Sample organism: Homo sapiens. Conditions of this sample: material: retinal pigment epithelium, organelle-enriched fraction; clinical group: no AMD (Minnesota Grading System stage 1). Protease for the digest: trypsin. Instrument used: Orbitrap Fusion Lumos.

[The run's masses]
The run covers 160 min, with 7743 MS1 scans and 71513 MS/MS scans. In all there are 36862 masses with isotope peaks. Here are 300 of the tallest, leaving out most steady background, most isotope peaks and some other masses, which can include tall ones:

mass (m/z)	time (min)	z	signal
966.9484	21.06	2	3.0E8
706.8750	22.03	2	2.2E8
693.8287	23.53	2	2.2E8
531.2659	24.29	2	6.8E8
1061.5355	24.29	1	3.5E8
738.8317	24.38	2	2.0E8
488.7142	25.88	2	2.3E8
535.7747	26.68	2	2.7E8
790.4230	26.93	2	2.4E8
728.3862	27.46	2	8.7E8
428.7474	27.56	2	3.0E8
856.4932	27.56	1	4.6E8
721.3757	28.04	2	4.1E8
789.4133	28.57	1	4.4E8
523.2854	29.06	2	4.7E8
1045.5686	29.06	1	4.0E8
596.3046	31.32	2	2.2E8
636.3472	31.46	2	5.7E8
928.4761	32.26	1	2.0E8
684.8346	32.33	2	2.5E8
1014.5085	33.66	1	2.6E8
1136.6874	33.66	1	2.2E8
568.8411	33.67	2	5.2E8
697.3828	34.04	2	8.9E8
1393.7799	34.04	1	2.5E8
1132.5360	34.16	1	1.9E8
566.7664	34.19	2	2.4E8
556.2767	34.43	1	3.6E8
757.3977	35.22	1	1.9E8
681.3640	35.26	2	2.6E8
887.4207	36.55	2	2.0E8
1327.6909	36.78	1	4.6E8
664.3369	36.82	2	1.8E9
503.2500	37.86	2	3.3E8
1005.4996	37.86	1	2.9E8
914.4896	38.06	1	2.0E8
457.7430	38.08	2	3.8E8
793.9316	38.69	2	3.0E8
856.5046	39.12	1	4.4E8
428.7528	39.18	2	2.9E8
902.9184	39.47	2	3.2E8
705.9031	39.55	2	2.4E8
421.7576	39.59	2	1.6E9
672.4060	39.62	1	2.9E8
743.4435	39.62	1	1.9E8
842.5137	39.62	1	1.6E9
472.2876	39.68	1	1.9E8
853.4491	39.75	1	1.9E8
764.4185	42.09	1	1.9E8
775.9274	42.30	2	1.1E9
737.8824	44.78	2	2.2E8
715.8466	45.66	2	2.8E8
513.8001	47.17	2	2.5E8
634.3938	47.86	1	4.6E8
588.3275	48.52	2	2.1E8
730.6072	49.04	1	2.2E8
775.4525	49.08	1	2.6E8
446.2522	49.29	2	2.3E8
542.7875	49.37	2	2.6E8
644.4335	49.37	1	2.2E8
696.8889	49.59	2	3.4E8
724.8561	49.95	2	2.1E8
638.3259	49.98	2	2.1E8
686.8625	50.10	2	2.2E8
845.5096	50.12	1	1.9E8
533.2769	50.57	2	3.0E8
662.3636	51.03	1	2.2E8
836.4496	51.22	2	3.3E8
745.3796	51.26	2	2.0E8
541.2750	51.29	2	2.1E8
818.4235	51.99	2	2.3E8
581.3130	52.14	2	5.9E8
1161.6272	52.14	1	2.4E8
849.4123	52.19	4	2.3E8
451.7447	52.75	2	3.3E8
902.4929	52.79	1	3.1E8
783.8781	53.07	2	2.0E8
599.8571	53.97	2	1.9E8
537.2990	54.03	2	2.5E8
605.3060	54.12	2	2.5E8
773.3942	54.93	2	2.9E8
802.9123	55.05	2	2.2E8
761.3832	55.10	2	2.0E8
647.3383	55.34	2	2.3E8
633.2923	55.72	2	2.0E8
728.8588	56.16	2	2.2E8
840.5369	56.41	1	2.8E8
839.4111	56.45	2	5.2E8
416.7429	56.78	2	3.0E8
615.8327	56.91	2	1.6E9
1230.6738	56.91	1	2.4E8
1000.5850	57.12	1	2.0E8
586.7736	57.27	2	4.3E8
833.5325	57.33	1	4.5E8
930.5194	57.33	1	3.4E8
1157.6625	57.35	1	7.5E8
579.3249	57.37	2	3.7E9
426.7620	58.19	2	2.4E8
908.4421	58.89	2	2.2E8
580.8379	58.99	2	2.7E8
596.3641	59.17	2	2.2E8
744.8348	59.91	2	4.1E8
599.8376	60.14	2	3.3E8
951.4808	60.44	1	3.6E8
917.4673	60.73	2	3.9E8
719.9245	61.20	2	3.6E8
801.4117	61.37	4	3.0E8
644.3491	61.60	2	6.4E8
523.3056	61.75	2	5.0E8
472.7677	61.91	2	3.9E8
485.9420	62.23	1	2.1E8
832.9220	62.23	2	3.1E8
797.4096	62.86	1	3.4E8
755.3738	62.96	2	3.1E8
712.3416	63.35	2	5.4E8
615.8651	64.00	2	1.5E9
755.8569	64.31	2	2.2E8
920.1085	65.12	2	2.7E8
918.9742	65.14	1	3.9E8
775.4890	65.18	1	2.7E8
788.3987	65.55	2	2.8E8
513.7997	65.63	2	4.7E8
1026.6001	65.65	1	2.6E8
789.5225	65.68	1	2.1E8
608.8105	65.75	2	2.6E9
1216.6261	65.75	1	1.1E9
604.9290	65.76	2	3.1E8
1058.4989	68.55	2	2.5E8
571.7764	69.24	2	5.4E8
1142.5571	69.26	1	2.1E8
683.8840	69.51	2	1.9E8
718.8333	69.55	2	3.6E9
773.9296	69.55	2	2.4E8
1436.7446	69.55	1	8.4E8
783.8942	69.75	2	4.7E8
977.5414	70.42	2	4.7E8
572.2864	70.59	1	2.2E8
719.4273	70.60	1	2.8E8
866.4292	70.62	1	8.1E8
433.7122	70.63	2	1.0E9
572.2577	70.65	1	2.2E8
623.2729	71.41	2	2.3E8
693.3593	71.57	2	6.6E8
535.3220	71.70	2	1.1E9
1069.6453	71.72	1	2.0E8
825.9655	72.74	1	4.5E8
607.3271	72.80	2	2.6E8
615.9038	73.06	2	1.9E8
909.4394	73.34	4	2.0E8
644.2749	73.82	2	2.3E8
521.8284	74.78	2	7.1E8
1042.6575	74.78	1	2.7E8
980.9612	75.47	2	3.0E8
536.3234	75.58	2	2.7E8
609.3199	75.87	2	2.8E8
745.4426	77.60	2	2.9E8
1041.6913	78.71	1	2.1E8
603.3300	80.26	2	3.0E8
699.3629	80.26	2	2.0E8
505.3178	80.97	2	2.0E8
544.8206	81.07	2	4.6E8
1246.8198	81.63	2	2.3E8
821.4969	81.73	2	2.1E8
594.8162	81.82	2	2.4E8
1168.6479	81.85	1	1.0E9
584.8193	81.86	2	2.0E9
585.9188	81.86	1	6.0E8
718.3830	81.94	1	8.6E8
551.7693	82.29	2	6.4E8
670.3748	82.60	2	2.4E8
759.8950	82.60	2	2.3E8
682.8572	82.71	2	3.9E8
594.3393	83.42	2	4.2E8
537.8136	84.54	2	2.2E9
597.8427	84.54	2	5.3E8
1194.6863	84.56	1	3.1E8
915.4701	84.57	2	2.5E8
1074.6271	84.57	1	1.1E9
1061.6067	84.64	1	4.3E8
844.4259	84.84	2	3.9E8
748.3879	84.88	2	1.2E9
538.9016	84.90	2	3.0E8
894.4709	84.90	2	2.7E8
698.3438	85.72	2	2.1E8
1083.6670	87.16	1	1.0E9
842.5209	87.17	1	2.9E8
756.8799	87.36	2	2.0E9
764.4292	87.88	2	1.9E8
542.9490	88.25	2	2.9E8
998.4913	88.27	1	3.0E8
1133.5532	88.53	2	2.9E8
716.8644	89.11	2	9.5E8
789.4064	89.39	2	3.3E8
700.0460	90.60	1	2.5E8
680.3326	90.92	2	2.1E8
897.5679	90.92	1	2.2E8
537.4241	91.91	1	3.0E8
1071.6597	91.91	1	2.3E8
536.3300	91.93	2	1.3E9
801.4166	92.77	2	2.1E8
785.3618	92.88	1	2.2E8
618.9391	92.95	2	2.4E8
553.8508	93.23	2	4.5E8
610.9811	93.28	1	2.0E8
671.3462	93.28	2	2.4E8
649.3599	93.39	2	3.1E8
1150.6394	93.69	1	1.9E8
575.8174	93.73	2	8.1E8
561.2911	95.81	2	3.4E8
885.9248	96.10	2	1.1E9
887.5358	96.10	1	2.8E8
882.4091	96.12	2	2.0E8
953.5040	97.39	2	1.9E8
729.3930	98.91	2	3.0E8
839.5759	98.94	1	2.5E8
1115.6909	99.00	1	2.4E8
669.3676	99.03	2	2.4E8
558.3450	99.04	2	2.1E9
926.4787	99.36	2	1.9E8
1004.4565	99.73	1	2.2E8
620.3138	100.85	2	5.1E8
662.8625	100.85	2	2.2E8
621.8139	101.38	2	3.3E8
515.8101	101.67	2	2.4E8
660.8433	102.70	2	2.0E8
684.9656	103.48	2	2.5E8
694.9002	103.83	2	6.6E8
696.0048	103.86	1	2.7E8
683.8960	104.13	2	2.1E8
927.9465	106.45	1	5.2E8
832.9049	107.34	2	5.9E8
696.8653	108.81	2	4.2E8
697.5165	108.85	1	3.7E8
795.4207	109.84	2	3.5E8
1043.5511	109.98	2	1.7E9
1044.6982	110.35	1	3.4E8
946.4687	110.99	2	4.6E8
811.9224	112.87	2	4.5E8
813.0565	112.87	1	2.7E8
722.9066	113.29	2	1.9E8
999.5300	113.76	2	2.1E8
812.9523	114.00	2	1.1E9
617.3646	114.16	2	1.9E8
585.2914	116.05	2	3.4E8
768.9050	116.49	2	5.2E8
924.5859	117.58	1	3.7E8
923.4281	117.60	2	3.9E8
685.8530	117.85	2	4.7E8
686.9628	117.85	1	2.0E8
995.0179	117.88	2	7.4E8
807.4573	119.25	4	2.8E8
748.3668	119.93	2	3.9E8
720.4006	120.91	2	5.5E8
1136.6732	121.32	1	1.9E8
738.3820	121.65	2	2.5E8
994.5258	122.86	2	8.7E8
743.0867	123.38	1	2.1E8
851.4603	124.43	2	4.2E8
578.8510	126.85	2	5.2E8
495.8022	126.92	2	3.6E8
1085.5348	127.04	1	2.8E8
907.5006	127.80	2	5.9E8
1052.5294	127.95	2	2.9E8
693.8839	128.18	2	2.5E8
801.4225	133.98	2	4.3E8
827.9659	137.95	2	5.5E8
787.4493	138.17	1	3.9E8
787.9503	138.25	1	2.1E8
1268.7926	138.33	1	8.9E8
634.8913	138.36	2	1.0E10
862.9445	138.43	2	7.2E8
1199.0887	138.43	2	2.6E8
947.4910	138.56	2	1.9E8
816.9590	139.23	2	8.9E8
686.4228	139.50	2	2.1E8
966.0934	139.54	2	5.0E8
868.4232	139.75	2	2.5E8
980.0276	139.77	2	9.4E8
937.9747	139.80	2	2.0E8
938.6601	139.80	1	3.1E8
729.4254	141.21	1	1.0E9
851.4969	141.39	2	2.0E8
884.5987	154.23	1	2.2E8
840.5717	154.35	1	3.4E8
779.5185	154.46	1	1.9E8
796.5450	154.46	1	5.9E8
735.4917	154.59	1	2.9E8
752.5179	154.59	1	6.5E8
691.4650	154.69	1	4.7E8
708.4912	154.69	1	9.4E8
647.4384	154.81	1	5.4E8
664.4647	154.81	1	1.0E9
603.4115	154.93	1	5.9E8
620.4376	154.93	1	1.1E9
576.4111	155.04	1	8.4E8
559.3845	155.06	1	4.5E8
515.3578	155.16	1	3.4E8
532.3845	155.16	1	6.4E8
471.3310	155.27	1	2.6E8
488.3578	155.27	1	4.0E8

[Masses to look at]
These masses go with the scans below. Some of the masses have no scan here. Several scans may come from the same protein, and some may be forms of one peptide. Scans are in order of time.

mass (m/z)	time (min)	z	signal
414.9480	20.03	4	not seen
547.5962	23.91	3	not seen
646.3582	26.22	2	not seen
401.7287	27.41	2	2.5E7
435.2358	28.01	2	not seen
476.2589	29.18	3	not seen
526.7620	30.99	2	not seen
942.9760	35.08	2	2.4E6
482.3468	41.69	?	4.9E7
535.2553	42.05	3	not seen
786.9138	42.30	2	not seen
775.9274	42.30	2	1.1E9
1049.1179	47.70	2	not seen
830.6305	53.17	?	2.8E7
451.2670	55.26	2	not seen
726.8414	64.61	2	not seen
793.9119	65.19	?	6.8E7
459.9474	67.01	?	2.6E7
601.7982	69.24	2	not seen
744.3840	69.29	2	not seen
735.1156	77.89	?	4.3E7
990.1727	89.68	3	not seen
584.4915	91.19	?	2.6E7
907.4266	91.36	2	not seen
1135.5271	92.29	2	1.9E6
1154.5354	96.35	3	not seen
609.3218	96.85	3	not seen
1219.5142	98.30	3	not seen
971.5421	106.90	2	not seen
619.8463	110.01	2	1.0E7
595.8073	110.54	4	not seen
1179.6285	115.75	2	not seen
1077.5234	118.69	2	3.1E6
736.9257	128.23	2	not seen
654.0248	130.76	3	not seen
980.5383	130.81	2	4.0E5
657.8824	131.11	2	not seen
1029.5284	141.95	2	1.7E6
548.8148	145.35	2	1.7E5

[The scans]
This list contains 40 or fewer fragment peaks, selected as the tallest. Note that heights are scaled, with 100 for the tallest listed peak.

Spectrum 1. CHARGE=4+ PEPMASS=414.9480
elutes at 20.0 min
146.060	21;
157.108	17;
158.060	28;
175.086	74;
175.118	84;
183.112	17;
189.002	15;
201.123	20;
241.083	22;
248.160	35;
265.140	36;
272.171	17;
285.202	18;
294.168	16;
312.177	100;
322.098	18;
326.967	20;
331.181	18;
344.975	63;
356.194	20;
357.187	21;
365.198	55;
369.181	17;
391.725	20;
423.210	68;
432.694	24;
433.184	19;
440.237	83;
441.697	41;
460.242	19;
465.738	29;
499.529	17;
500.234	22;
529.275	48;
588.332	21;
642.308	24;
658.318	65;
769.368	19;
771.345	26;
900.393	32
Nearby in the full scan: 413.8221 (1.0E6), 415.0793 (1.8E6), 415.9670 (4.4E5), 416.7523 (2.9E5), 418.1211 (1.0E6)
Best candidate: RKEDEVEEW[Oxidation]QHR
ID confidence: 90%
Ions assigned: y1-H2O (157.11) | y1 (175.12) | b4++ (265.14) | b2 (285.20) | y2-H2O (294.17) | y2 (312.18) | y3-NH3 (423.21) | y3 (440.24) | y6-H2O++ (441.70) | y7++ (500.23) | b4 (529.28) | y4 (642.31) | b5 (658.32) | y5 (771.35) | y6 (900.39)

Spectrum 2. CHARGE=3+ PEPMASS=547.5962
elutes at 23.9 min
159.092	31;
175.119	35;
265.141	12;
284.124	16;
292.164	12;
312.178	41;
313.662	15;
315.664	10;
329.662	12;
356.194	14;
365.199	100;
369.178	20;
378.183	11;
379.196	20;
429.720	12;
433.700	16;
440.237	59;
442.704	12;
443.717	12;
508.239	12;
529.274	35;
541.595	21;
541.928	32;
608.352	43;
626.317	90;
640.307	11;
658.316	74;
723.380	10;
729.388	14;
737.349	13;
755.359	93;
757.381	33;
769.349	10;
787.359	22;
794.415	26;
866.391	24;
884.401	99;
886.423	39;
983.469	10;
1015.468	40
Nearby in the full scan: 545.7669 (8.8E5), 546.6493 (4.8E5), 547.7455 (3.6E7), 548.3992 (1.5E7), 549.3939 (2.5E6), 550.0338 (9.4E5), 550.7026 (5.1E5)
Against scan 1, this peptide measures about 16.00 Da lighter. Recurring here: scan 1's b4, b4++, b5, y1, y2 and y3. Shifted by that mass: that scan's y4 to 626.32, y5 to 755.36, y6 to 884.40.
Best candidate: RKEDEVEEWQHR
ID confidence: 99%
Ions assigned: imm. W (159.09) | y1 (175.12) | b4++ (265.14) | y2 (312.18) | y4++ (313.66) | b5++ (329.66) | y5-H2O++ (369.18) | y5++ (378.18) | b6++ (379.20) | y6-H2O++ (433.70) | y3 (440.24) | y6++ (442.70) | b7++ (443.72) | b8++ (508.24) | b4 (529.27) | prec-H2O+++ (541.60) | prec-NH3+++ (541.93) | y4 (626.32) | b5-H2O (640.31) | b5 (658.32) | a6 (729.39) | y5-H2O (737.35) | y5 (755.36) | b6 (757.38) | y6-H2O (866.39) | y6 (884.40) | b7 (886.42) | y7 (983.47) | b8 (1015.47)

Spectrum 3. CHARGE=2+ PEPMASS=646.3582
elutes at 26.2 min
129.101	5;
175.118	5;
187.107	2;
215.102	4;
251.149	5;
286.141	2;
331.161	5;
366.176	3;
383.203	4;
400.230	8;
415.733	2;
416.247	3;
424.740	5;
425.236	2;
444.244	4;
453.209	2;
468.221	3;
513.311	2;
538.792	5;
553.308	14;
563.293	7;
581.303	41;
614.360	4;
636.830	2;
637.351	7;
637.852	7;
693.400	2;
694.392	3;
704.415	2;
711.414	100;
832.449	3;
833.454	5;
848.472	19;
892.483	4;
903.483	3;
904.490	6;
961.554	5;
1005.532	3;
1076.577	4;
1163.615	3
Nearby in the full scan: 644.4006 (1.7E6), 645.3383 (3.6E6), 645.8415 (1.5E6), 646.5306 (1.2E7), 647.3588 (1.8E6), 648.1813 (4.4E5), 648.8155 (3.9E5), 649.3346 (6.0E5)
Best candidate: KSDLHPTLPAGR
ID confidence: 99%
Ions assigned: y1 (175.12) | internal LH (251.15) | b3 (331.16) | internal DLH (366.18) | y4-NH3 (383.20) | y4 (400.23) | y8-H2O++ (415.73) | a4 (416.25) | y8++ (424.74) | b4 (444.24) | internal SDLH (453.21) | y5 (513.31) | y10++ (538.79) | a5 (553.31) | b5-H2O (563.29) | b5 (581.30) | y6 (614.36) | prec-H2O++ (637.35) | prec-H2O++ isotope (637.85) | y7-H2O (693.40) | y7-NH3 (694.39) | y7 (711.41) | y8 (848.47) | b8 (892.48) | y9 (961.55) | y10 (1076.58) | y11 (1163.62)

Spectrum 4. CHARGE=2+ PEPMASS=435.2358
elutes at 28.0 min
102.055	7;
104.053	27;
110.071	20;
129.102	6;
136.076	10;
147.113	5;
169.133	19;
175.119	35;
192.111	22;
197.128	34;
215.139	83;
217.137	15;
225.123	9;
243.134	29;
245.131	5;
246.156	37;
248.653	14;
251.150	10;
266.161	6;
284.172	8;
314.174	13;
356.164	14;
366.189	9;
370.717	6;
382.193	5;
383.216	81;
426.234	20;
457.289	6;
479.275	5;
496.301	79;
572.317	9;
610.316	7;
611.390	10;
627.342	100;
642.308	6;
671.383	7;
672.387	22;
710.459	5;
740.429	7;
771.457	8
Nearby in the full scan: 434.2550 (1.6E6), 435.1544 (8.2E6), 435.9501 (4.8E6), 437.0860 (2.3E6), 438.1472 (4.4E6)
Best candidate: ELMLHAR
ID confidence: 99%
Ions assigned: a1 (102.06) | imm. M (104.05) | imm. H (110.07) | y1 (175.12) | a2 (215.14) | internal LM-CO (217.14) | b2-H2O (225.12) | b2 (243.13) | internal LM (245.13) | y2 (246.16) | y4++ (248.65) | internal LH (251.15) | y5++ (314.17) | b3-H2O (356.16) | y3-NH3 (366.19) | y6++ (370.72) | internal MLH (382.19) | y3 (383.22) | prec-H2O++ (426.23) | y4-NH3 (479.28) | y4 (496.30) | y5-NH3 (610.32) | y5 (627.34) | y6 (740.43)

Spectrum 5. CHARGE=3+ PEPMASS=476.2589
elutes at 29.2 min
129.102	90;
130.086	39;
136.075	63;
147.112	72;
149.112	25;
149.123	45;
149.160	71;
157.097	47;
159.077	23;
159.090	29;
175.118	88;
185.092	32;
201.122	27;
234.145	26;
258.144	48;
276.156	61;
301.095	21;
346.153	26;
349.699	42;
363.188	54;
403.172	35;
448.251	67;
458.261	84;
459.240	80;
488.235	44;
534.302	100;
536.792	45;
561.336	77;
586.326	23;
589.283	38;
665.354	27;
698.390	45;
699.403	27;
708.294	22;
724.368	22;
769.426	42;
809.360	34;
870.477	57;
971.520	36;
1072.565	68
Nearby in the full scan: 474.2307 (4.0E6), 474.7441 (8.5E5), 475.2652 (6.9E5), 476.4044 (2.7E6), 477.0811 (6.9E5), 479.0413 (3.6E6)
Best candidate: PSAVTTTAHLATTR
ID confidence: 99%
Ions assigned: a2 (157.10) | y1 (175.12) | b2 (185.09) | internal SAV (258.14) | y6++ (349.70) | y4 (448.25) | y10++ (536.79) | y5 (561.34) | y11++ (586.33) | y13++ (665.35) | y6 (698.39) | y7 (769.43) | y8 (870.48) | y9 (971.52) | y10 (1072.57)

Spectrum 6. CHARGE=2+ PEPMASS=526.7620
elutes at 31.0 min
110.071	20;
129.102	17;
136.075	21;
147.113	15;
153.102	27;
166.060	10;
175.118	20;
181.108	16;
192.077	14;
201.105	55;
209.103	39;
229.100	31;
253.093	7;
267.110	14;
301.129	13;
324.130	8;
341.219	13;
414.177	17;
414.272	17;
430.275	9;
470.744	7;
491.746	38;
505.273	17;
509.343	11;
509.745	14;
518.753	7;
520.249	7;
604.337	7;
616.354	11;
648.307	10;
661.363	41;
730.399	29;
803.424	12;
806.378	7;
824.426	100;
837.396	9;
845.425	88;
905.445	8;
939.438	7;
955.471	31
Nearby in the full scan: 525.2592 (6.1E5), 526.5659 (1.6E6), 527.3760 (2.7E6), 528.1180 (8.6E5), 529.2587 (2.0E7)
Best candidate: PMYGVTASAR
ID confidence: 99%
Ions assigned: imm. Y (136.08) | y1 (175.12) | a2 (201.11) | b2 (229.10) | y5 (505.27) | y6 (604.34) | y7 (661.36) | y8 (824.43) | y9 (955.47)

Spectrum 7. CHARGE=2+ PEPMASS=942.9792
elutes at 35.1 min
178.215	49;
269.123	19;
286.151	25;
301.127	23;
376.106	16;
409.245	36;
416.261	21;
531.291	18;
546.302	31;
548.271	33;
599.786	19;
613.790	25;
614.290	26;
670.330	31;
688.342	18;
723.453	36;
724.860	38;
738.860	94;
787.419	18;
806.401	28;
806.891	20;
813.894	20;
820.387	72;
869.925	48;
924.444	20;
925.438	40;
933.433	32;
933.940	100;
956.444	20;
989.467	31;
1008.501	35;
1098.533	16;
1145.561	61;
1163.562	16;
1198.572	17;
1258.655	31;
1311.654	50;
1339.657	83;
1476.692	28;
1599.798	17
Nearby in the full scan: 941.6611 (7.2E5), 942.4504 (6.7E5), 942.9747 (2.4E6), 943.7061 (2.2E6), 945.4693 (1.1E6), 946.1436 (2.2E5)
Best candidate: ERPAYAVHGNMLHYVK
ID confidence: 99%
Ions assigned: b2-NH3 (269.12) | b2 (286.15) | internal HY (301.13) | y3 (409.25) | y4 (546.30) | b10++ (548.27) | b11++ (613.79) | b11++ isotope (614.29) | b12++ (670.33) | b6 (688.34) | b13++ (738.86) | b7 (787.42) | b14++ (820.39) | b15++ (869.93) | y9 (1098.53) | a12 (1311.65) | b12 (1339.66) | b13 (1476.69) | y14 (1599.80)

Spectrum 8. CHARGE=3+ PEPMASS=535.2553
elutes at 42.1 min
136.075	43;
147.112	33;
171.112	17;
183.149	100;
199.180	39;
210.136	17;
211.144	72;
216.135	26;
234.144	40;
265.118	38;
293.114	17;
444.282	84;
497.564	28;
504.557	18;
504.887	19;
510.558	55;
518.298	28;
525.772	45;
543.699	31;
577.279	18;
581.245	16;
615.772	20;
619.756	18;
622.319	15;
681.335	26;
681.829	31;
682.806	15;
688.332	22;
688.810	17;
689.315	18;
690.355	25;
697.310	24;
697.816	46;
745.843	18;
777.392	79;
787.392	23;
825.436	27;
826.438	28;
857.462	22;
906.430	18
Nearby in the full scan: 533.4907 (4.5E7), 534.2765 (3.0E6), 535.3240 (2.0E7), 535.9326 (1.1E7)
Best candidate: IPPLQADKEDPISK with an iron(III) ion in place of three protons (+52.911 Da); the site is not settled
ID confidence: 40%
Other contenders: something unlisted, probability 60%
Ions assigned: y1 (147.11) | a2 (183.15) | b2 (211.14) | y2-H2O (216.14) | y2 (234.14) | y4 (444.28) | y13+++ (497.56) | y12++ (697.31) | y13++ (745.84)

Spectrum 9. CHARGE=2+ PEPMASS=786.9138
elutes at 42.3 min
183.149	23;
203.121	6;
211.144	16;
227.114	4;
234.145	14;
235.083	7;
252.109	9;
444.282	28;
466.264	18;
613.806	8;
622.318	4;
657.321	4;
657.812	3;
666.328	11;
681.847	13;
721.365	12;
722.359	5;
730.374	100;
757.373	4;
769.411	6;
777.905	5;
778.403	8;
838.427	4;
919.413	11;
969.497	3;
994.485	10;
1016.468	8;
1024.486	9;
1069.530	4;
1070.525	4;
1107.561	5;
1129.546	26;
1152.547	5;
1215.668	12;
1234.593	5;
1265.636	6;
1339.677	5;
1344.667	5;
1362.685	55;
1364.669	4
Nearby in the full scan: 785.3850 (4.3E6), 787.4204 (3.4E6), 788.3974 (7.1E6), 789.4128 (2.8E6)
Best candidate: IPPLQADKEDPISK and a sodium ion in place of a proton (+21.982 Da), position not fixed by the fragments
ID confidence: 90%
Ions assigned: a2 (183.15) | b2 (211.14) | y2 (234.15) | y4 (444.28) | b11++ (613.81) | y12++ (681.85) | y13-H2O++ (721.37) | y13++ (730.37) | prec-H2O++ (777.91) | prec-NH3++ (778.40) | y9 (1024.49) | b10 (1129.55) | y10 (1152.55) | y11 (1265.64) | b12 (1339.68) | y12-H2O (1344.67) | y12 (1362.69)

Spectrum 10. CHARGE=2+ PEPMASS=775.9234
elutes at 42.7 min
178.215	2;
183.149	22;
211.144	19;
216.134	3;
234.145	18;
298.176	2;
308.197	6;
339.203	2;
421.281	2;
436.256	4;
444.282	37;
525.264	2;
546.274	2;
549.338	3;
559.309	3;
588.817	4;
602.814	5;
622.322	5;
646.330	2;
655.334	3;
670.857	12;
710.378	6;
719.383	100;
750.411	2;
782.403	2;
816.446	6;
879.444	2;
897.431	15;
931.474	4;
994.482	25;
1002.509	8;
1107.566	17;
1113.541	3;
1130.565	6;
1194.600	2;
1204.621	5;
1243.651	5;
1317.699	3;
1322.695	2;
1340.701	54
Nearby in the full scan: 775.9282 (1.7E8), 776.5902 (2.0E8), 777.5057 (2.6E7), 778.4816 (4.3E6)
Against scan 9, the neutral mass is about 21.98 Da lighter. Shared peaks include that scan's b2, y2 and y4. Moved by the same mass, divided by the ion's charge: that scan's b10 to 1107.57, b11++ to 602.81, b12 to 1317.70, y9 to 1002.51, y10 to 1130.57.
Best candidate: IPPLQADKEDPISK
ID confidence: 99%
Ions assigned: a2 (183.15) | b2 (211.14) | y2-H2O (216.13) | y2 (234.15) | internal PIS (298.18) | b3 (308.20) | internal PLQ (339.20) | b4 (421.28) | internal PPLQ (436.26) | y4 (444.28) | internal PLQAD (525.26) | b5 (549.34) | y5 (559.31) | b11++ (602.81) | internal PPLQAD (622.32) | y12++ (670.86) | y13-H2O++ (710.38) | y13++ (719.38) | y7 (816.45) | y8 (931.47) | y9 (1002.51) | b10 (1107.57) | y10-NH3 (1113.54) | y10 (1130.57) | b11 (1204.62) | y11 (1243.65) | b12 (1317.70) | y12-H2O (1322.70) | y12 (1340.70)

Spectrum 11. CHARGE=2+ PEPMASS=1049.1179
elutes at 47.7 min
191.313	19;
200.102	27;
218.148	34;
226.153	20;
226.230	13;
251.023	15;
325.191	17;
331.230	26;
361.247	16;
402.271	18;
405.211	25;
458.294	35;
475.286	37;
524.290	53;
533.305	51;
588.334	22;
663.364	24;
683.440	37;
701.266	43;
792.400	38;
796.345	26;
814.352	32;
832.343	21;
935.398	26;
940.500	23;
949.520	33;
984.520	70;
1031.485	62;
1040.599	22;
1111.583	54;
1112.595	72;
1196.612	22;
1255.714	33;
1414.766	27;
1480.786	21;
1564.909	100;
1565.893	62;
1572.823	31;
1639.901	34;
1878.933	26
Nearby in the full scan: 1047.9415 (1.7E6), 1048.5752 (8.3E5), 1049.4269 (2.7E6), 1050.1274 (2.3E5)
Best candidate: KFEKPVLTLTEQPKPLTK
ID confidence: 90%
Ions assigned: y3 (361.25) | b3 (405.21) | y4 (458.29) | b4 (533.31) | y6 (683.44) | prec-NH3++ (1040.60) | y11 (1255.71) | y14 (1564.91)

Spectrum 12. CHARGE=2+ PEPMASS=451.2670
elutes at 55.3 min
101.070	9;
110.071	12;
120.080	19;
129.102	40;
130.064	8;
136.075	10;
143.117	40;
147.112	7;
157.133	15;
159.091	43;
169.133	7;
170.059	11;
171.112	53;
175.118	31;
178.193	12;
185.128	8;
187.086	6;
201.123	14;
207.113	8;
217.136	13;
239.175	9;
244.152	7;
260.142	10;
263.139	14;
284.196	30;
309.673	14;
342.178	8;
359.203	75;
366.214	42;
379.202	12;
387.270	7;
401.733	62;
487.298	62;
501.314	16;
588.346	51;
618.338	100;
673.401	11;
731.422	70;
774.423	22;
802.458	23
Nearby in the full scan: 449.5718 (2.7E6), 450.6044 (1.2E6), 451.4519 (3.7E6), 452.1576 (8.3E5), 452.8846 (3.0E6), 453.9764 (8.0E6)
Best candidate: VALMKPSR
ID confidence: 99%
Ions assigned: a2 (143.12) | internal AL-CO (157.13) | b2 (171.11) | y1 (175.12) | internal AL (185.13) | y4++ (244.15) | internal MK (260.14) | b3 (284.20) | y5++ (309.67) | y3-NH3 (342.18) | y3 (359.20) | y6++ (366.21) | y7++ (401.73) | y4 (487.30) | y5 (618.34) | y6 (731.42) | y7 (802.46)

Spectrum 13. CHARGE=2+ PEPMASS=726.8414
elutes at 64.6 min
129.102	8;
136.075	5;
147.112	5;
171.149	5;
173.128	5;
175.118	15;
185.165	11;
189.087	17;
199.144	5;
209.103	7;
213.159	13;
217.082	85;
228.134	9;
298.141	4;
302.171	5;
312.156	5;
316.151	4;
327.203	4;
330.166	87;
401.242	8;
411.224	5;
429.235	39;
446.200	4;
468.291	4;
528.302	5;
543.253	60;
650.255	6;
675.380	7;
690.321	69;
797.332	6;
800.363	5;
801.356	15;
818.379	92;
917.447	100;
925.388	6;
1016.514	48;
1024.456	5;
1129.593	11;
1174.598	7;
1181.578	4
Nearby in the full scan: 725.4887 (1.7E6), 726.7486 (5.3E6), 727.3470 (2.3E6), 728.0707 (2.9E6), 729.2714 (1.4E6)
Best candidate: SEIVVQFP[Oxidation]C[Carbamidomethyl]SDR
ID confidence: 70%
Other contenders: something unlisted, probability 30%
Ions assigned: y1 (175.12) | a2 (189.09) | b2 (217.08) | a3 (302.17) | b3-H2O (312.16) | internal VVQ (327.20) | b3 (330.17) | a4 (401.24) | b4-H2O (411.22) | b4 (429.24) | b5 (528.30) | y5 (650.26) | y6 (797.33) | y7 (925.39) | y8 (1024.46)

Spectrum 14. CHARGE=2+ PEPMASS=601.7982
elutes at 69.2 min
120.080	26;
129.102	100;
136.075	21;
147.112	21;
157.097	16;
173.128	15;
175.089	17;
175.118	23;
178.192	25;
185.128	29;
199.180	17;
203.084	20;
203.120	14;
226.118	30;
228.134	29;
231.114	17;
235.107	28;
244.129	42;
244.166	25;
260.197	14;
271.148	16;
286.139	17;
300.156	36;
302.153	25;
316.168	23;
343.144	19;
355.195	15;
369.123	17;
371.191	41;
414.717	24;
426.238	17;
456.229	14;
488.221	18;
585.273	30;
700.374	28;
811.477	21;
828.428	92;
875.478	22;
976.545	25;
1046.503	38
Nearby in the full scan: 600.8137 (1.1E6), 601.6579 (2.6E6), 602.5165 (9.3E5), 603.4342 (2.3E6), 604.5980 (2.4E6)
Best candidate: GVSMPNMLEPK
ID confidence: 99%
Ions assigned: a2 (129.10) | y1 (147.11) | b2 (157.10) | b3-H2O (226.12) | b3 (244.13) | y2 (244.17) | internal MPN (343.14) | y3-H2O (355.20) | y7++ (414.72) | internal PNML (456.23) | internal NMLE (488.22) | internal PNMLE (585.27) | y7 (828.43) | y9 (1046.50)

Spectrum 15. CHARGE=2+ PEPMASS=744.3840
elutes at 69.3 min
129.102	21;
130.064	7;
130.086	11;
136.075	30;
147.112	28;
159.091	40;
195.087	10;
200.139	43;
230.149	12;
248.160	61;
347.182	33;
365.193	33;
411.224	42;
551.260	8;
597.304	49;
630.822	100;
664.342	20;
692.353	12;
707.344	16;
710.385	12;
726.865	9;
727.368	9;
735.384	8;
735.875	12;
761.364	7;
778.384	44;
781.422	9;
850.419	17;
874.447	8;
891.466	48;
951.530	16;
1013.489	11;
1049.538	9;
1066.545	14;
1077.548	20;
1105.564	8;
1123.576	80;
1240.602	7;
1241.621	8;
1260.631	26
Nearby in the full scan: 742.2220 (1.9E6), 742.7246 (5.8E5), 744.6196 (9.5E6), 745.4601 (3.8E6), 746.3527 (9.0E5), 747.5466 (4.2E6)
Best candidate: NLHGDGLAIWYTK
ID confidence: 99%
Ions assigned: y1-H2O (129.10) | y1-NH3 (130.09) | imm. Y (136.08) | y1 (147.11) | imm. W (159.09) | internal HG (195.09) | a2 (200.14) | y2-H2O (230.15) | y2 (248.16) | b3-H2O (347.18) | b3 (365.19) | y3 (411.22) | y4 (597.30) | y11++ (630.82) | b7 (707.34) | y5 (710.39) | prec-H2O++ (735.38) | prec-NH3++ (735.88) | b8-NH3 (761.36) | b8 (778.38) | y6 (781.42) | b9-NH3 (874.45) | b9 (891.47) | y8 (951.53) | y9-NH3 (1049.54) | y9 (1066.55) | b10 (1077.55) | y10-H2O (1105.56) | y10 (1123.58) | b11 (1240.60) | y11 (1260.63)

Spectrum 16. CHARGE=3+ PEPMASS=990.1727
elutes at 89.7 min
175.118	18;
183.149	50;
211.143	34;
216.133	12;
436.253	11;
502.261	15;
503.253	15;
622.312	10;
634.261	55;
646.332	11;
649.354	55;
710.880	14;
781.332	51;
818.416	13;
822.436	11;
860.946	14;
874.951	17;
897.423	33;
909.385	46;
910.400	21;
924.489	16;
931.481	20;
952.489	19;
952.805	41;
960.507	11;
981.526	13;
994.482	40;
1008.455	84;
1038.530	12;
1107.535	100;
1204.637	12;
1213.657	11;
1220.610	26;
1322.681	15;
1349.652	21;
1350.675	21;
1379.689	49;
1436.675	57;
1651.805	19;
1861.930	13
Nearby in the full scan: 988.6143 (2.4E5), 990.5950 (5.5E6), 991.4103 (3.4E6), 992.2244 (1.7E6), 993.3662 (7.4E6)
Relative to scan 10, the neutral mass is about 1417.66 Da heavier. Recurring here: scan 10's b2 and b11. Shifted by that mass, divided by the ion's charge: that scan's y2 to 1651.81 (y14 here), y4 to 1861.93 (y16 here), y12++ to 1379.69 (y24++ here).
Best candidate: IPPLQADKEDPISKSEIVVQFPC[Carbamidomethyl]SDR
ID confidence: 99%
Ions assigned: y1 (175.12) | a2 (183.15) | b2 (211.14) | internal SK (216.13) | internal PPLQ (436.25) | y5 (634.26) | y6 (781.33) | b16++ (874.95) | y7 (909.39) | b17++ (931.48) | y8 (1008.46) | y9 (1107.54) | b11 (1204.64) | y10 (1220.61) | y11 (1349.65) | y24++ (1379.69) | y12 (1436.68) | y14 (1651.81) | y16 (1861.93)

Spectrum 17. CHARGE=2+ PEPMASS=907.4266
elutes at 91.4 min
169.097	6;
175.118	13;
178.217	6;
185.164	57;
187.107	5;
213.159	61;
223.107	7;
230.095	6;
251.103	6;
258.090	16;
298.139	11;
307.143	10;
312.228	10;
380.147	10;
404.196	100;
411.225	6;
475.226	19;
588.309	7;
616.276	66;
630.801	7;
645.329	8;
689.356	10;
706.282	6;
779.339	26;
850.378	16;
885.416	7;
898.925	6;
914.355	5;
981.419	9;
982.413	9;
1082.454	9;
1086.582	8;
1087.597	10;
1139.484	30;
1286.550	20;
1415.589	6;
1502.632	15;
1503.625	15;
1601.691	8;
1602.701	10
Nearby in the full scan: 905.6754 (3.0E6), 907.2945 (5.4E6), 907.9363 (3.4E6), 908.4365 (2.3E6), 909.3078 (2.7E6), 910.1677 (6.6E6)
Best candidate: IVVSEFGTMAYPDPC[Carbamidomethyl]K
ID confidence: 99%
Ions assigned: internal VS-H2O (169.10) | a2 (185.16) | internal VS (187.11) | b2 (213.16) | internal PC[Carbamidomethyl]-CO (230.10) | internal PC[Carbamidomethyl] (258.09) | y2 (307.14) | b3 (312.23) | y3 (404.20) | y5 (616.28) | y6 (779.34) | y7 (850.38) | y8 (981.42) | y9 (1082.45) | y10 (1139.48) | y11 (1286.55) | y12 (1415.59) | y13 (1502.63) | y13 isotope (1503.63) | y14 (1601.69) | y14 isotope (1602.70)

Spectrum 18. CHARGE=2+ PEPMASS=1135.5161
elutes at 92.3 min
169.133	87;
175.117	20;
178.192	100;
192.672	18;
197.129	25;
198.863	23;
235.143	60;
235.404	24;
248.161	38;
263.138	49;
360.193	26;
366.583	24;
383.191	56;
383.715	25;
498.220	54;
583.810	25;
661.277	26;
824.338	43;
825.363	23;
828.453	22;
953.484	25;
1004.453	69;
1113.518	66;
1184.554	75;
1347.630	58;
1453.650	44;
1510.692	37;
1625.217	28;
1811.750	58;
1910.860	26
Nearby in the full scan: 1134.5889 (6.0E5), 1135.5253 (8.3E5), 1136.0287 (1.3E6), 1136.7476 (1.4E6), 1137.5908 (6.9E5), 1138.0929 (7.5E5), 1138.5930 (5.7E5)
Best candidate: VYPVGEDYYAC[Carbamidomethyl]TETNFITK
ID confidence: 99%
Ions assigned: internal PV-CO (169.13) | internal PV (197.13) | a2 (235.14) | y2 (248.16) | b2 (263.14) | b3 (360.19) | internal PVGE (383.19) | internal PVGED (498.22) | y8 (953.48) | y17++ (1004.45) | y9 (1113.52) | y10 (1184.55) | y11 (1347.63) | y12 (1510.69) | y15 (1811.75) | y16 (1910.86)

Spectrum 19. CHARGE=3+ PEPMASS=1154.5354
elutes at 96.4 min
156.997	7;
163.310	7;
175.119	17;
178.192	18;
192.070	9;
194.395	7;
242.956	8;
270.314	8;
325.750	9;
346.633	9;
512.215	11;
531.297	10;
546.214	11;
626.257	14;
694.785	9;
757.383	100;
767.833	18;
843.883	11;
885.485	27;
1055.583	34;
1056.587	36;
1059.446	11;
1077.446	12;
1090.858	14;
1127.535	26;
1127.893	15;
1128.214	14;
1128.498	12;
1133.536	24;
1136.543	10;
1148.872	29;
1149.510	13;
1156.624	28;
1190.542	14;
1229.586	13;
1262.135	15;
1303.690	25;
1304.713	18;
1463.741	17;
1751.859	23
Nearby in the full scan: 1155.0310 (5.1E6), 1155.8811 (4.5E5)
Best candidate: EGSTHNWQHITDQIGM[Oxidation]FC[Carbamidomethyl]FTGLKPEQVER
ID confidence: 90%
Ions assigned: y1 (175.12) | b5 (512.22) | y4 (531.30) | b6 (626.26) | y6 (757.38) | b13++ (767.83) | b15-H2O++ (843.88) | y7 (885.49) | y9 (1055.58) | y9 isotope (1056.59) | b9-H2O (1059.45) | b9 (1077.45) | y19-H2O++ (1127.54) | y19++ (1136.54) | prec-NH3+++ (1148.87) | y10 (1156.62) | b10 (1190.54) | y11 (1303.69) | y12 (1463.74)

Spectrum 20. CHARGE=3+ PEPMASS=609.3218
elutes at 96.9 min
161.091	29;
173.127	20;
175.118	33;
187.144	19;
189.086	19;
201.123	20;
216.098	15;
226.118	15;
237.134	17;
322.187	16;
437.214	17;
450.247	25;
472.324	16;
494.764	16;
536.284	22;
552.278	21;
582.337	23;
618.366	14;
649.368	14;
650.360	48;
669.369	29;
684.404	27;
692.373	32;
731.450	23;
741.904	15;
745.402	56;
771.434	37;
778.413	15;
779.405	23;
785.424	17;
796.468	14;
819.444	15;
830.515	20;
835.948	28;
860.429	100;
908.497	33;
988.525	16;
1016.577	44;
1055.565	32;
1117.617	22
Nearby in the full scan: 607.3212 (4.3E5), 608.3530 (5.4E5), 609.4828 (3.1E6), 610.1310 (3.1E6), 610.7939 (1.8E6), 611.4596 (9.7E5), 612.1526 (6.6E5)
Best candidate: TSSNVGYLAHAIHQVTK
ID confidence: 45%
Other contenders: something unlisted, probability 55%
Ions assigned: a2 (161.09) | b2 (189.09) | y12++ (669.37) | y7 (796.47) | y15++ (819.44)

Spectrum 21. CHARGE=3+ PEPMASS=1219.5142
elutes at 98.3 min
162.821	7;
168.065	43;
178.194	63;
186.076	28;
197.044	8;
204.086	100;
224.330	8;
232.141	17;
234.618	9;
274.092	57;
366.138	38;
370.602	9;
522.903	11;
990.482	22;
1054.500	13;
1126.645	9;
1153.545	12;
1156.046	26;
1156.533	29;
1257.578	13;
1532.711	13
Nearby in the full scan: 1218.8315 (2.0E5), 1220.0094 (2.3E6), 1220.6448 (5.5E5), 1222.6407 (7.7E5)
Best candidate: no confident match

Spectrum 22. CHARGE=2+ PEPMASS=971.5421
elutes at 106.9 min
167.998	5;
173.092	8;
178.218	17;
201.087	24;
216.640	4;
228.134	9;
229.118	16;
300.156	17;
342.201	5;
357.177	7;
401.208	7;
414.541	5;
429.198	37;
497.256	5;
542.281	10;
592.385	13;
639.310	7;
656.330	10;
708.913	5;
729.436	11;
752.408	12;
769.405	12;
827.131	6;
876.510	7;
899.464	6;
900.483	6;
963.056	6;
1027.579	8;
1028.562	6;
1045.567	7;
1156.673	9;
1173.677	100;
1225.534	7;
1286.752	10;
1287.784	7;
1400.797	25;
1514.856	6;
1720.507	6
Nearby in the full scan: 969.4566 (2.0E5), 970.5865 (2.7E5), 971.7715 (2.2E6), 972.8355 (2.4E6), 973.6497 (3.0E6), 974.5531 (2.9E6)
Best candidate: AEVEINIPVTFHGLFKK
ID confidence: 99%
Ions assigned: a2 (173.09) | b2 (201.09) | internal IN (228.13) | internal EV (229.12) | b3 (300.16) | internal VEI (342.20) | internal EIN (357.18) | b4 (429.20) | b5 (542.28) | y5 (592.39) | b6-NH3 (639.31) | b6 (656.33) | y6 (729.44) | b14-NH3++ (752.41) | b7 (769.41) | y7 (876.51) | y10 (1173.68) | y11 (1286.75) | y12 (1400.80)

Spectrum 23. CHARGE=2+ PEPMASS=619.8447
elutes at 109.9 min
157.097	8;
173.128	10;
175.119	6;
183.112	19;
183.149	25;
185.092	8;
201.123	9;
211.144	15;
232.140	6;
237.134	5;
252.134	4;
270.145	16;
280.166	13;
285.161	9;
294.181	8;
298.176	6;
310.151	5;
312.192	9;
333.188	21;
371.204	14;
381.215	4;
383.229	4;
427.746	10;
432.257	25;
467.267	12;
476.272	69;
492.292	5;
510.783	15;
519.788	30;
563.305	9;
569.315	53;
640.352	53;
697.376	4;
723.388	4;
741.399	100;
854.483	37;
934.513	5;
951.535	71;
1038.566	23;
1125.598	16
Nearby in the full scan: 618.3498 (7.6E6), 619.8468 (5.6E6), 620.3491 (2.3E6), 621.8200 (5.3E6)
Best candidate: LSSPLTAHVTGR
ID confidence: 99%
Ions assigned: internal SP-CO (157.10) | a2 (173.13) | y1 (175.12) | b2-H2O (183.11) | internal PL-CO (183.15) | internal SP (185.09) | b2 (201.12) | internal PL (211.14) | y2 (232.14) | internal HV (237.13) | b3-H2O (270.15) | internal SPL-H2O (280.17) | internal PLT-H2O (294.18) | internal SPL (298.18) | internal TAH (310.15) | internal PLT (312.19) | y3 (333.19) | y7++ (371.20) | internal PLTA (383.23) | y8++ (427.75) | y4 (432.26) | y9-H2O++ (467.27) | y9++ (476.27) | y10-H2O++ (510.78) | y10++ (519.79) | y11++ (563.31) | y5 (569.32) | y6 (640.35) | y7-H2O (723.39) | y7 (741.40) | y8 (854.48) | y9-NH3 (934.51) | y9 (951.54) | y10 (1038.57) | y11 (1125.60)

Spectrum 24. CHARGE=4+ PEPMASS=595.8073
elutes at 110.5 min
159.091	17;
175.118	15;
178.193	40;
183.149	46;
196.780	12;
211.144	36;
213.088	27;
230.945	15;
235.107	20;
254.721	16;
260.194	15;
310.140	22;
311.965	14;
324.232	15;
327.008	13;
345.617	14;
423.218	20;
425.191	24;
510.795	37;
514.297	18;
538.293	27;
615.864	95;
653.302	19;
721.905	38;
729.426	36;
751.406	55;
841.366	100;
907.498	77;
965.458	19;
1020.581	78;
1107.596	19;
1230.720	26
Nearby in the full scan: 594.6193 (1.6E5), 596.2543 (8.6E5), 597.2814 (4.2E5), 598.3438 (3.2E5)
Best candidate: WTHVEMGPPDPILGVTEAFKR
ID confidence: 90%
Ions assigned: imm. W (159.09) | y1 (175.12) | internal PI-CO (183.15) | internal PI (211.14) | internal PD (213.09) | internal PPD (310.14) | b3 (425.19) | y9++ (510.80) | y11++ (615.86) | b5 (653.30) | y13++ (721.91) | y6 (751.41) | b7 (841.37) | y8 (907.50) | y9 (1020.58) | y11 (1230.72)

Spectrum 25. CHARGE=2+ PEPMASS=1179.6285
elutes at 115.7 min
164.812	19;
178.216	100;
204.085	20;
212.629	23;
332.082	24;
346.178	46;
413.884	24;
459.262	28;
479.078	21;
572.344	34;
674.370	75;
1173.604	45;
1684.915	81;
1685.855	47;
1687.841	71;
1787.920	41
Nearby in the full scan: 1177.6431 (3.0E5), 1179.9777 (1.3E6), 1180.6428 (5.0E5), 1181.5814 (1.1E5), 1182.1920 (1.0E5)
Best candidate: TPFLLVGTQIDLRDDPSTIEK
ID confidence: 90%
Ions assigned: b3 (346.18) | b4 (459.26) | b5 (572.34) | y6 (674.37) | y10 (1173.60) | b15 (1684.92) | y15 (1687.84)

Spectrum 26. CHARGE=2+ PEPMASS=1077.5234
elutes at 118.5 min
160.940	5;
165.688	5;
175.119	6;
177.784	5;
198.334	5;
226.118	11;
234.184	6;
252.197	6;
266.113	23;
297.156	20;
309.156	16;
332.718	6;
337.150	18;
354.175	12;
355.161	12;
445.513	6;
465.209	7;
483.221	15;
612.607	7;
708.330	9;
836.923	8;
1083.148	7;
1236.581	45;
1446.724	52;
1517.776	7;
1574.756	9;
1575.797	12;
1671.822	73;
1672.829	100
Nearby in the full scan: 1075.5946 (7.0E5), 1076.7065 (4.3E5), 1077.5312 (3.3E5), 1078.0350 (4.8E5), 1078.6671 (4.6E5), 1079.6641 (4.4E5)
Best candidate: EGPAQPGAPLPTFC[Carbamidomethyl]WEQIR
ID confidence: 90%
Ions assigned: y1 (175.12) | internal QP (226.12) | b3-H2O (266.11) | internal PAQ (297.16) | b4-H2O (337.15) | internal GPAQ (354.18) | b4 (355.16) | b5-H2O (465.21) | b5 (483.22) | b8 (708.33) | y9 (1236.58) | y11 (1446.72) | y12 (1517.78) | y13 (1574.76) | y14 (1671.82) | y14 isotope (1672.83)

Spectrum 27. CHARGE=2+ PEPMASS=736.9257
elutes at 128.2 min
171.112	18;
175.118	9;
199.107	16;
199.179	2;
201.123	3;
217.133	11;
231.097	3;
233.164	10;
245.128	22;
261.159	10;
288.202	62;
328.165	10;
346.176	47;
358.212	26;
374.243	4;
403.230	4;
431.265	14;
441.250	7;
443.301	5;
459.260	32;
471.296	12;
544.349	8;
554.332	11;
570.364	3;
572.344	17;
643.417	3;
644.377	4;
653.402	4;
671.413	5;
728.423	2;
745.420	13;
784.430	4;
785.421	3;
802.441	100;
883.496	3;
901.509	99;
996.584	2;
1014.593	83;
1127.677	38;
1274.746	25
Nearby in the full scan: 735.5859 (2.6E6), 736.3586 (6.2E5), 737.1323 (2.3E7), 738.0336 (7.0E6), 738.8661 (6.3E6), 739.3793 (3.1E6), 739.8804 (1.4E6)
Against scan 25, the neutral mass is about 885.41 Da lighter. The peaks in common include scan 25's b3, b4 and b5. Moved by the same mass: that scan's y10 to 288.20 (y2 here), y15 to 802.44 (y7 here).
Best candidate: TPFLLVGTQIDLR
ID confidence: 99%
Ions assigned: a2 (171.11) | y1 (175.12) | b2 (199.11) | internal PF-CO (217.13) | internal FL-CO (233.16) | internal PF (245.13) | internal FL (261.16) | y2 (288.20) | b3-H2O (328.17) | b3 (346.18) | internal PFL (358.21) | internal FLL (374.24) | y3 (403.23) | a4 (431.27) | b4-H2O (441.25) | b4 (459.26) | internal PFLL (471.30) | a5 (544.35) | b5-H2O (554.33) | internal PFLLV (570.36) | b5 (572.34) | a6 (643.42) | y5 (644.38) | b6-H2O (653.40) | b6 (671.41) | y6 (745.42) | y7-H2O (784.43) | y7-NH3 (785.42) | y7 (802.44) | y8-H2O (883.50) | y8 (901.51) | y9-H2O (996.58) | y9 (1014.59) | y10 (1127.68) | y11 (1274.75)

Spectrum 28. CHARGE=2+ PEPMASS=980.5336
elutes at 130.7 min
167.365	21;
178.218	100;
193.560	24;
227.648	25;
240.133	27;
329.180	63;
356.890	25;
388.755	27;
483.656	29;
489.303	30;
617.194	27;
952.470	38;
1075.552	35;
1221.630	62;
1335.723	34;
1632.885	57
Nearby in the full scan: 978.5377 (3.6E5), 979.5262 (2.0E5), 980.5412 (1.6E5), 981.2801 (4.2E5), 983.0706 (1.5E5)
Best candidate: EKAPSIIFIDELDAIGTK
ID confidence: 60%
Other contenders: something unlisted, probability 40%
Ions assigned: b2-H2O (240.13) | b3 (329.18) | y5 (489.30) | y11 (1221.63)

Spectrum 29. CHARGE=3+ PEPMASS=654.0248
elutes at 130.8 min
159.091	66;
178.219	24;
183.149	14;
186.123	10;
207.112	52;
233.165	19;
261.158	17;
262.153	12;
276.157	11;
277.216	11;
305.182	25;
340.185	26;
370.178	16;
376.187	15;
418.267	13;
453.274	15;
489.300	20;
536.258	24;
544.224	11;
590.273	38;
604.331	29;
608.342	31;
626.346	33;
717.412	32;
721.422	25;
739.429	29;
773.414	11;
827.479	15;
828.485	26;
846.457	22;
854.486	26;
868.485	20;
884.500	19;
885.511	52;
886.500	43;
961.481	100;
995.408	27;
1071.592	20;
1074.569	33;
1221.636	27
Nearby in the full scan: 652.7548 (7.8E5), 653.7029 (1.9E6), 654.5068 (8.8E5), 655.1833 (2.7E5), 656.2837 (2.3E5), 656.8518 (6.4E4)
Best candidate: EKAPSIIFIDELDAIGTK
ID confidence: 99%
Ions assigned: internal IF-CO (233.17) | internal IF (261.16) | y3 (305.18) | internal FID (376.19) | y4 (418.27) | y5 (489.30) | y6 (604.33) | b6-H2O (608.34) | b6 (626.35) | y7 (717.41) | b7-H2O (721.42) | b7 (739.43) | y8 (846.46) | b8-H2O (868.49) | b8 (886.50) | y9 (961.48) | y10 (1074.57) | y11 (1221.64)

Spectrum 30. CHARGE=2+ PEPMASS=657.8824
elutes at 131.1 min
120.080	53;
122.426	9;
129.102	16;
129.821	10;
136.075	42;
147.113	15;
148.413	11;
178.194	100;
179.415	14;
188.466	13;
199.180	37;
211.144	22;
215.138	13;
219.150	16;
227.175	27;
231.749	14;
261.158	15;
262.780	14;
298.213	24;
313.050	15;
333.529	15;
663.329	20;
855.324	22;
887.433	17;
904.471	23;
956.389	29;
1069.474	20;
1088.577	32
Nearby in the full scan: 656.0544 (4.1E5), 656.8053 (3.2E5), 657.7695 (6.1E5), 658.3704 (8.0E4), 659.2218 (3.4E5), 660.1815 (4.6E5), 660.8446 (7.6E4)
Best candidate: ILALQLC[Carbamidomethyl]GWIK
ID confidence: 99%
Ions assigned: y1-H2O (129.10) | y1 (147.11) | a2 (199.18) | b2 (227.18) | b3 (298.21) | y5 (663.33) | y7-NH3 (887.43) | y7 (904.47)

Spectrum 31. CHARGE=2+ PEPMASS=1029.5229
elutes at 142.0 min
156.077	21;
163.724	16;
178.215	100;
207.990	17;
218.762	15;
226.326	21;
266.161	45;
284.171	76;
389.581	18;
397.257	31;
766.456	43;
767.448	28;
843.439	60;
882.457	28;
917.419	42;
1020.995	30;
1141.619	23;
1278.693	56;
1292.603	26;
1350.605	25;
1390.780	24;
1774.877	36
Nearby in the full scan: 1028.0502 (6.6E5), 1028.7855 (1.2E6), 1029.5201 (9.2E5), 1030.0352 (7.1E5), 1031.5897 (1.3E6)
Best candidate: VGSEPFYHLFDGQALLHK
ID confidence: 90%
Ions assigned: y2-H2O (266.16) | y2 (284.17) | y3 (397.26) | y7 (766.46) | y14++ (843.44) | b8 (917.42) | prec-NH3++ (1021.00) | y10 (1141.62) | y11 (1278.69) | b11 (1292.60) | b16 (1774.88)

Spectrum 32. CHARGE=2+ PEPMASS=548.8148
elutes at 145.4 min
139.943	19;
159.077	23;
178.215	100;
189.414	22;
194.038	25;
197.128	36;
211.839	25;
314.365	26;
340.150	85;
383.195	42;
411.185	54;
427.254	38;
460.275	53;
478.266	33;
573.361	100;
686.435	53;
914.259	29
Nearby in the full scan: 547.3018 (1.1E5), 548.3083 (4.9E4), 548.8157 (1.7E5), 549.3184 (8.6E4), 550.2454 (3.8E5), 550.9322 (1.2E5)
Best candidate: [Gln->pyro-Glu]-QLDALLEALK
ID confidence: 90%
Ions assigned: a2 (197.13) | b3 (340.15) | b4 (411.19) | internal ALLE (427.25) | y4 (460.28) | y5 (573.36) | y6 (686.44)

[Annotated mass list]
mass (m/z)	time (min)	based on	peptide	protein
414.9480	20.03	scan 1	RKEDEVEEW[Oxidation]QHR	EZR
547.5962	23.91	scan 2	RKEDEVEEWQHR	EZR
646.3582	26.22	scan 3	KSDLHPTLPAGR	TMEM30A
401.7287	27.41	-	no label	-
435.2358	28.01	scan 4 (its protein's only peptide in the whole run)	ELMLHAR	ATRAID (rests on one peptide)
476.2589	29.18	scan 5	PSAVTTTAHLATTR	TREX1
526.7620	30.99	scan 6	PMYGVTASAR	TREX1
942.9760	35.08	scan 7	ERPAYAVHGNMLHYVK	COPA
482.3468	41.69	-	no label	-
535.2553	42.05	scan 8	IPPLQADKEDPISK with an iron(III) ion in place of three protons (+52.911 Da); the site is not settled (only a guess)	RPE65, if the peptide is right
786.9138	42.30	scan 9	IPPLQADKEDPISK, carrying a sodium ion in place of a proton (+21.982 Da) at an undetermined site	RPE65
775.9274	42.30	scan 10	IPPLQADKEDPISK	RPE65
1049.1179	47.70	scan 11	KFEKPVLTLTEQPKPLTK	MIOS
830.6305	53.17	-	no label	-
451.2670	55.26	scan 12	VALMKPSR	ANXA5
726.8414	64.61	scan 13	SEIVVQFP[Oxidation]C[Carbamidomethyl]SDR (uncertain)	RPE65, if the peptide is right
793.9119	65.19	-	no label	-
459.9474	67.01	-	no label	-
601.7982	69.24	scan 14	GVSMPNMLEPK	ABLIM1
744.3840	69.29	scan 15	NLHGDGLAIWYTK	LMAN2L
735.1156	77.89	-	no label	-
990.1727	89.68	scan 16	IPPLQADKEDPISKSEIVVQFPC[Carbamidomethyl]SDR	RPE65
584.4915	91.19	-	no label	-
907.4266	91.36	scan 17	IVVSEFGTMAYPDPC[Carbamidomethyl]K	BCO1
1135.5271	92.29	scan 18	VYPVGEDYYAC[Carbamidomethyl]TETNFITK	RPE65
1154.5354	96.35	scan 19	EGSTHNWQHITDQIGM[Oxidation]FC[Carbamidomethyl]FTGLKPEQVER	GOT2
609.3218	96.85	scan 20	TSSNVGYLAHAIHQVTK (only a guess)	GOT2, if the peptide is right
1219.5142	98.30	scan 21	no label	-
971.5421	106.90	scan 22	AEVEINIPVTFHGLFKK	RPE65
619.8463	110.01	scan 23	LSSPLTAHVTGR	RPE65
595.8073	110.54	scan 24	WTHVEMGPPDPILGVTEAFKR	GOT2
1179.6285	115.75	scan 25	TPFLLVGTQIDLRDDPSTIEK	CDC42
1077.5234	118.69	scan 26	EGPAQPGAPLPTFC[Carbamidomethyl]WEQIR	FADS3
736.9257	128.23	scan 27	TPFLLVGTQIDLR	CDC42
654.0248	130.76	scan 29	EKAPSIIFIDELDAIGTK	PSMC3
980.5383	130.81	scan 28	EKAPSIIFIDELDAIGTK (uncertain)	PSMC3, if the peptide is right
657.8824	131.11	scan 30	ILALQLC[Carbamidomethyl]GWIK	MIOS
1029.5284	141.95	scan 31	VGSEPFYHLFDGQALLHK	RPE65
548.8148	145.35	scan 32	[Gln->pyro-Glu]-QLDALLEALK	LAMB2

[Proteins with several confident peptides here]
- Scans 5 and 6: 2 peptides of Three-prime repair exonuclease 1 (TREX1, Q9NSU2). These scans cover residues 231-240 and 245-258 of its 314 residues.
- Scans 9, 10, 16, 18, 22, 23 and 31: 6 peptides of Retinoid isomerohydrolase (RPE65, Q16518). These scans cover residues 22-33, 52-69, 136-154, 209-234 and 516-532 of its 533 residues. Scans 8 and 13 may belong here too.
- Scans 11 and 30: 2 peptides of GATOR2 complex protein MIOS (MIOS, Q9NXC5). These scans cover residues 255-272 and 491-501 of its 875 residues.
- Scans 19 and 24: 2 peptides of Aspartate aminotransferase, mitochondrial (GOT2, P00505). These scans cover residues 33-53 and 365-393 of its 430 residues. Scan 20 may belong here too.
- Scans 25 and 27: 2 peptides of Cell division control protein 42 homolog (CDC42, P60953). These scans cover residues 108-128 of its 191 residues.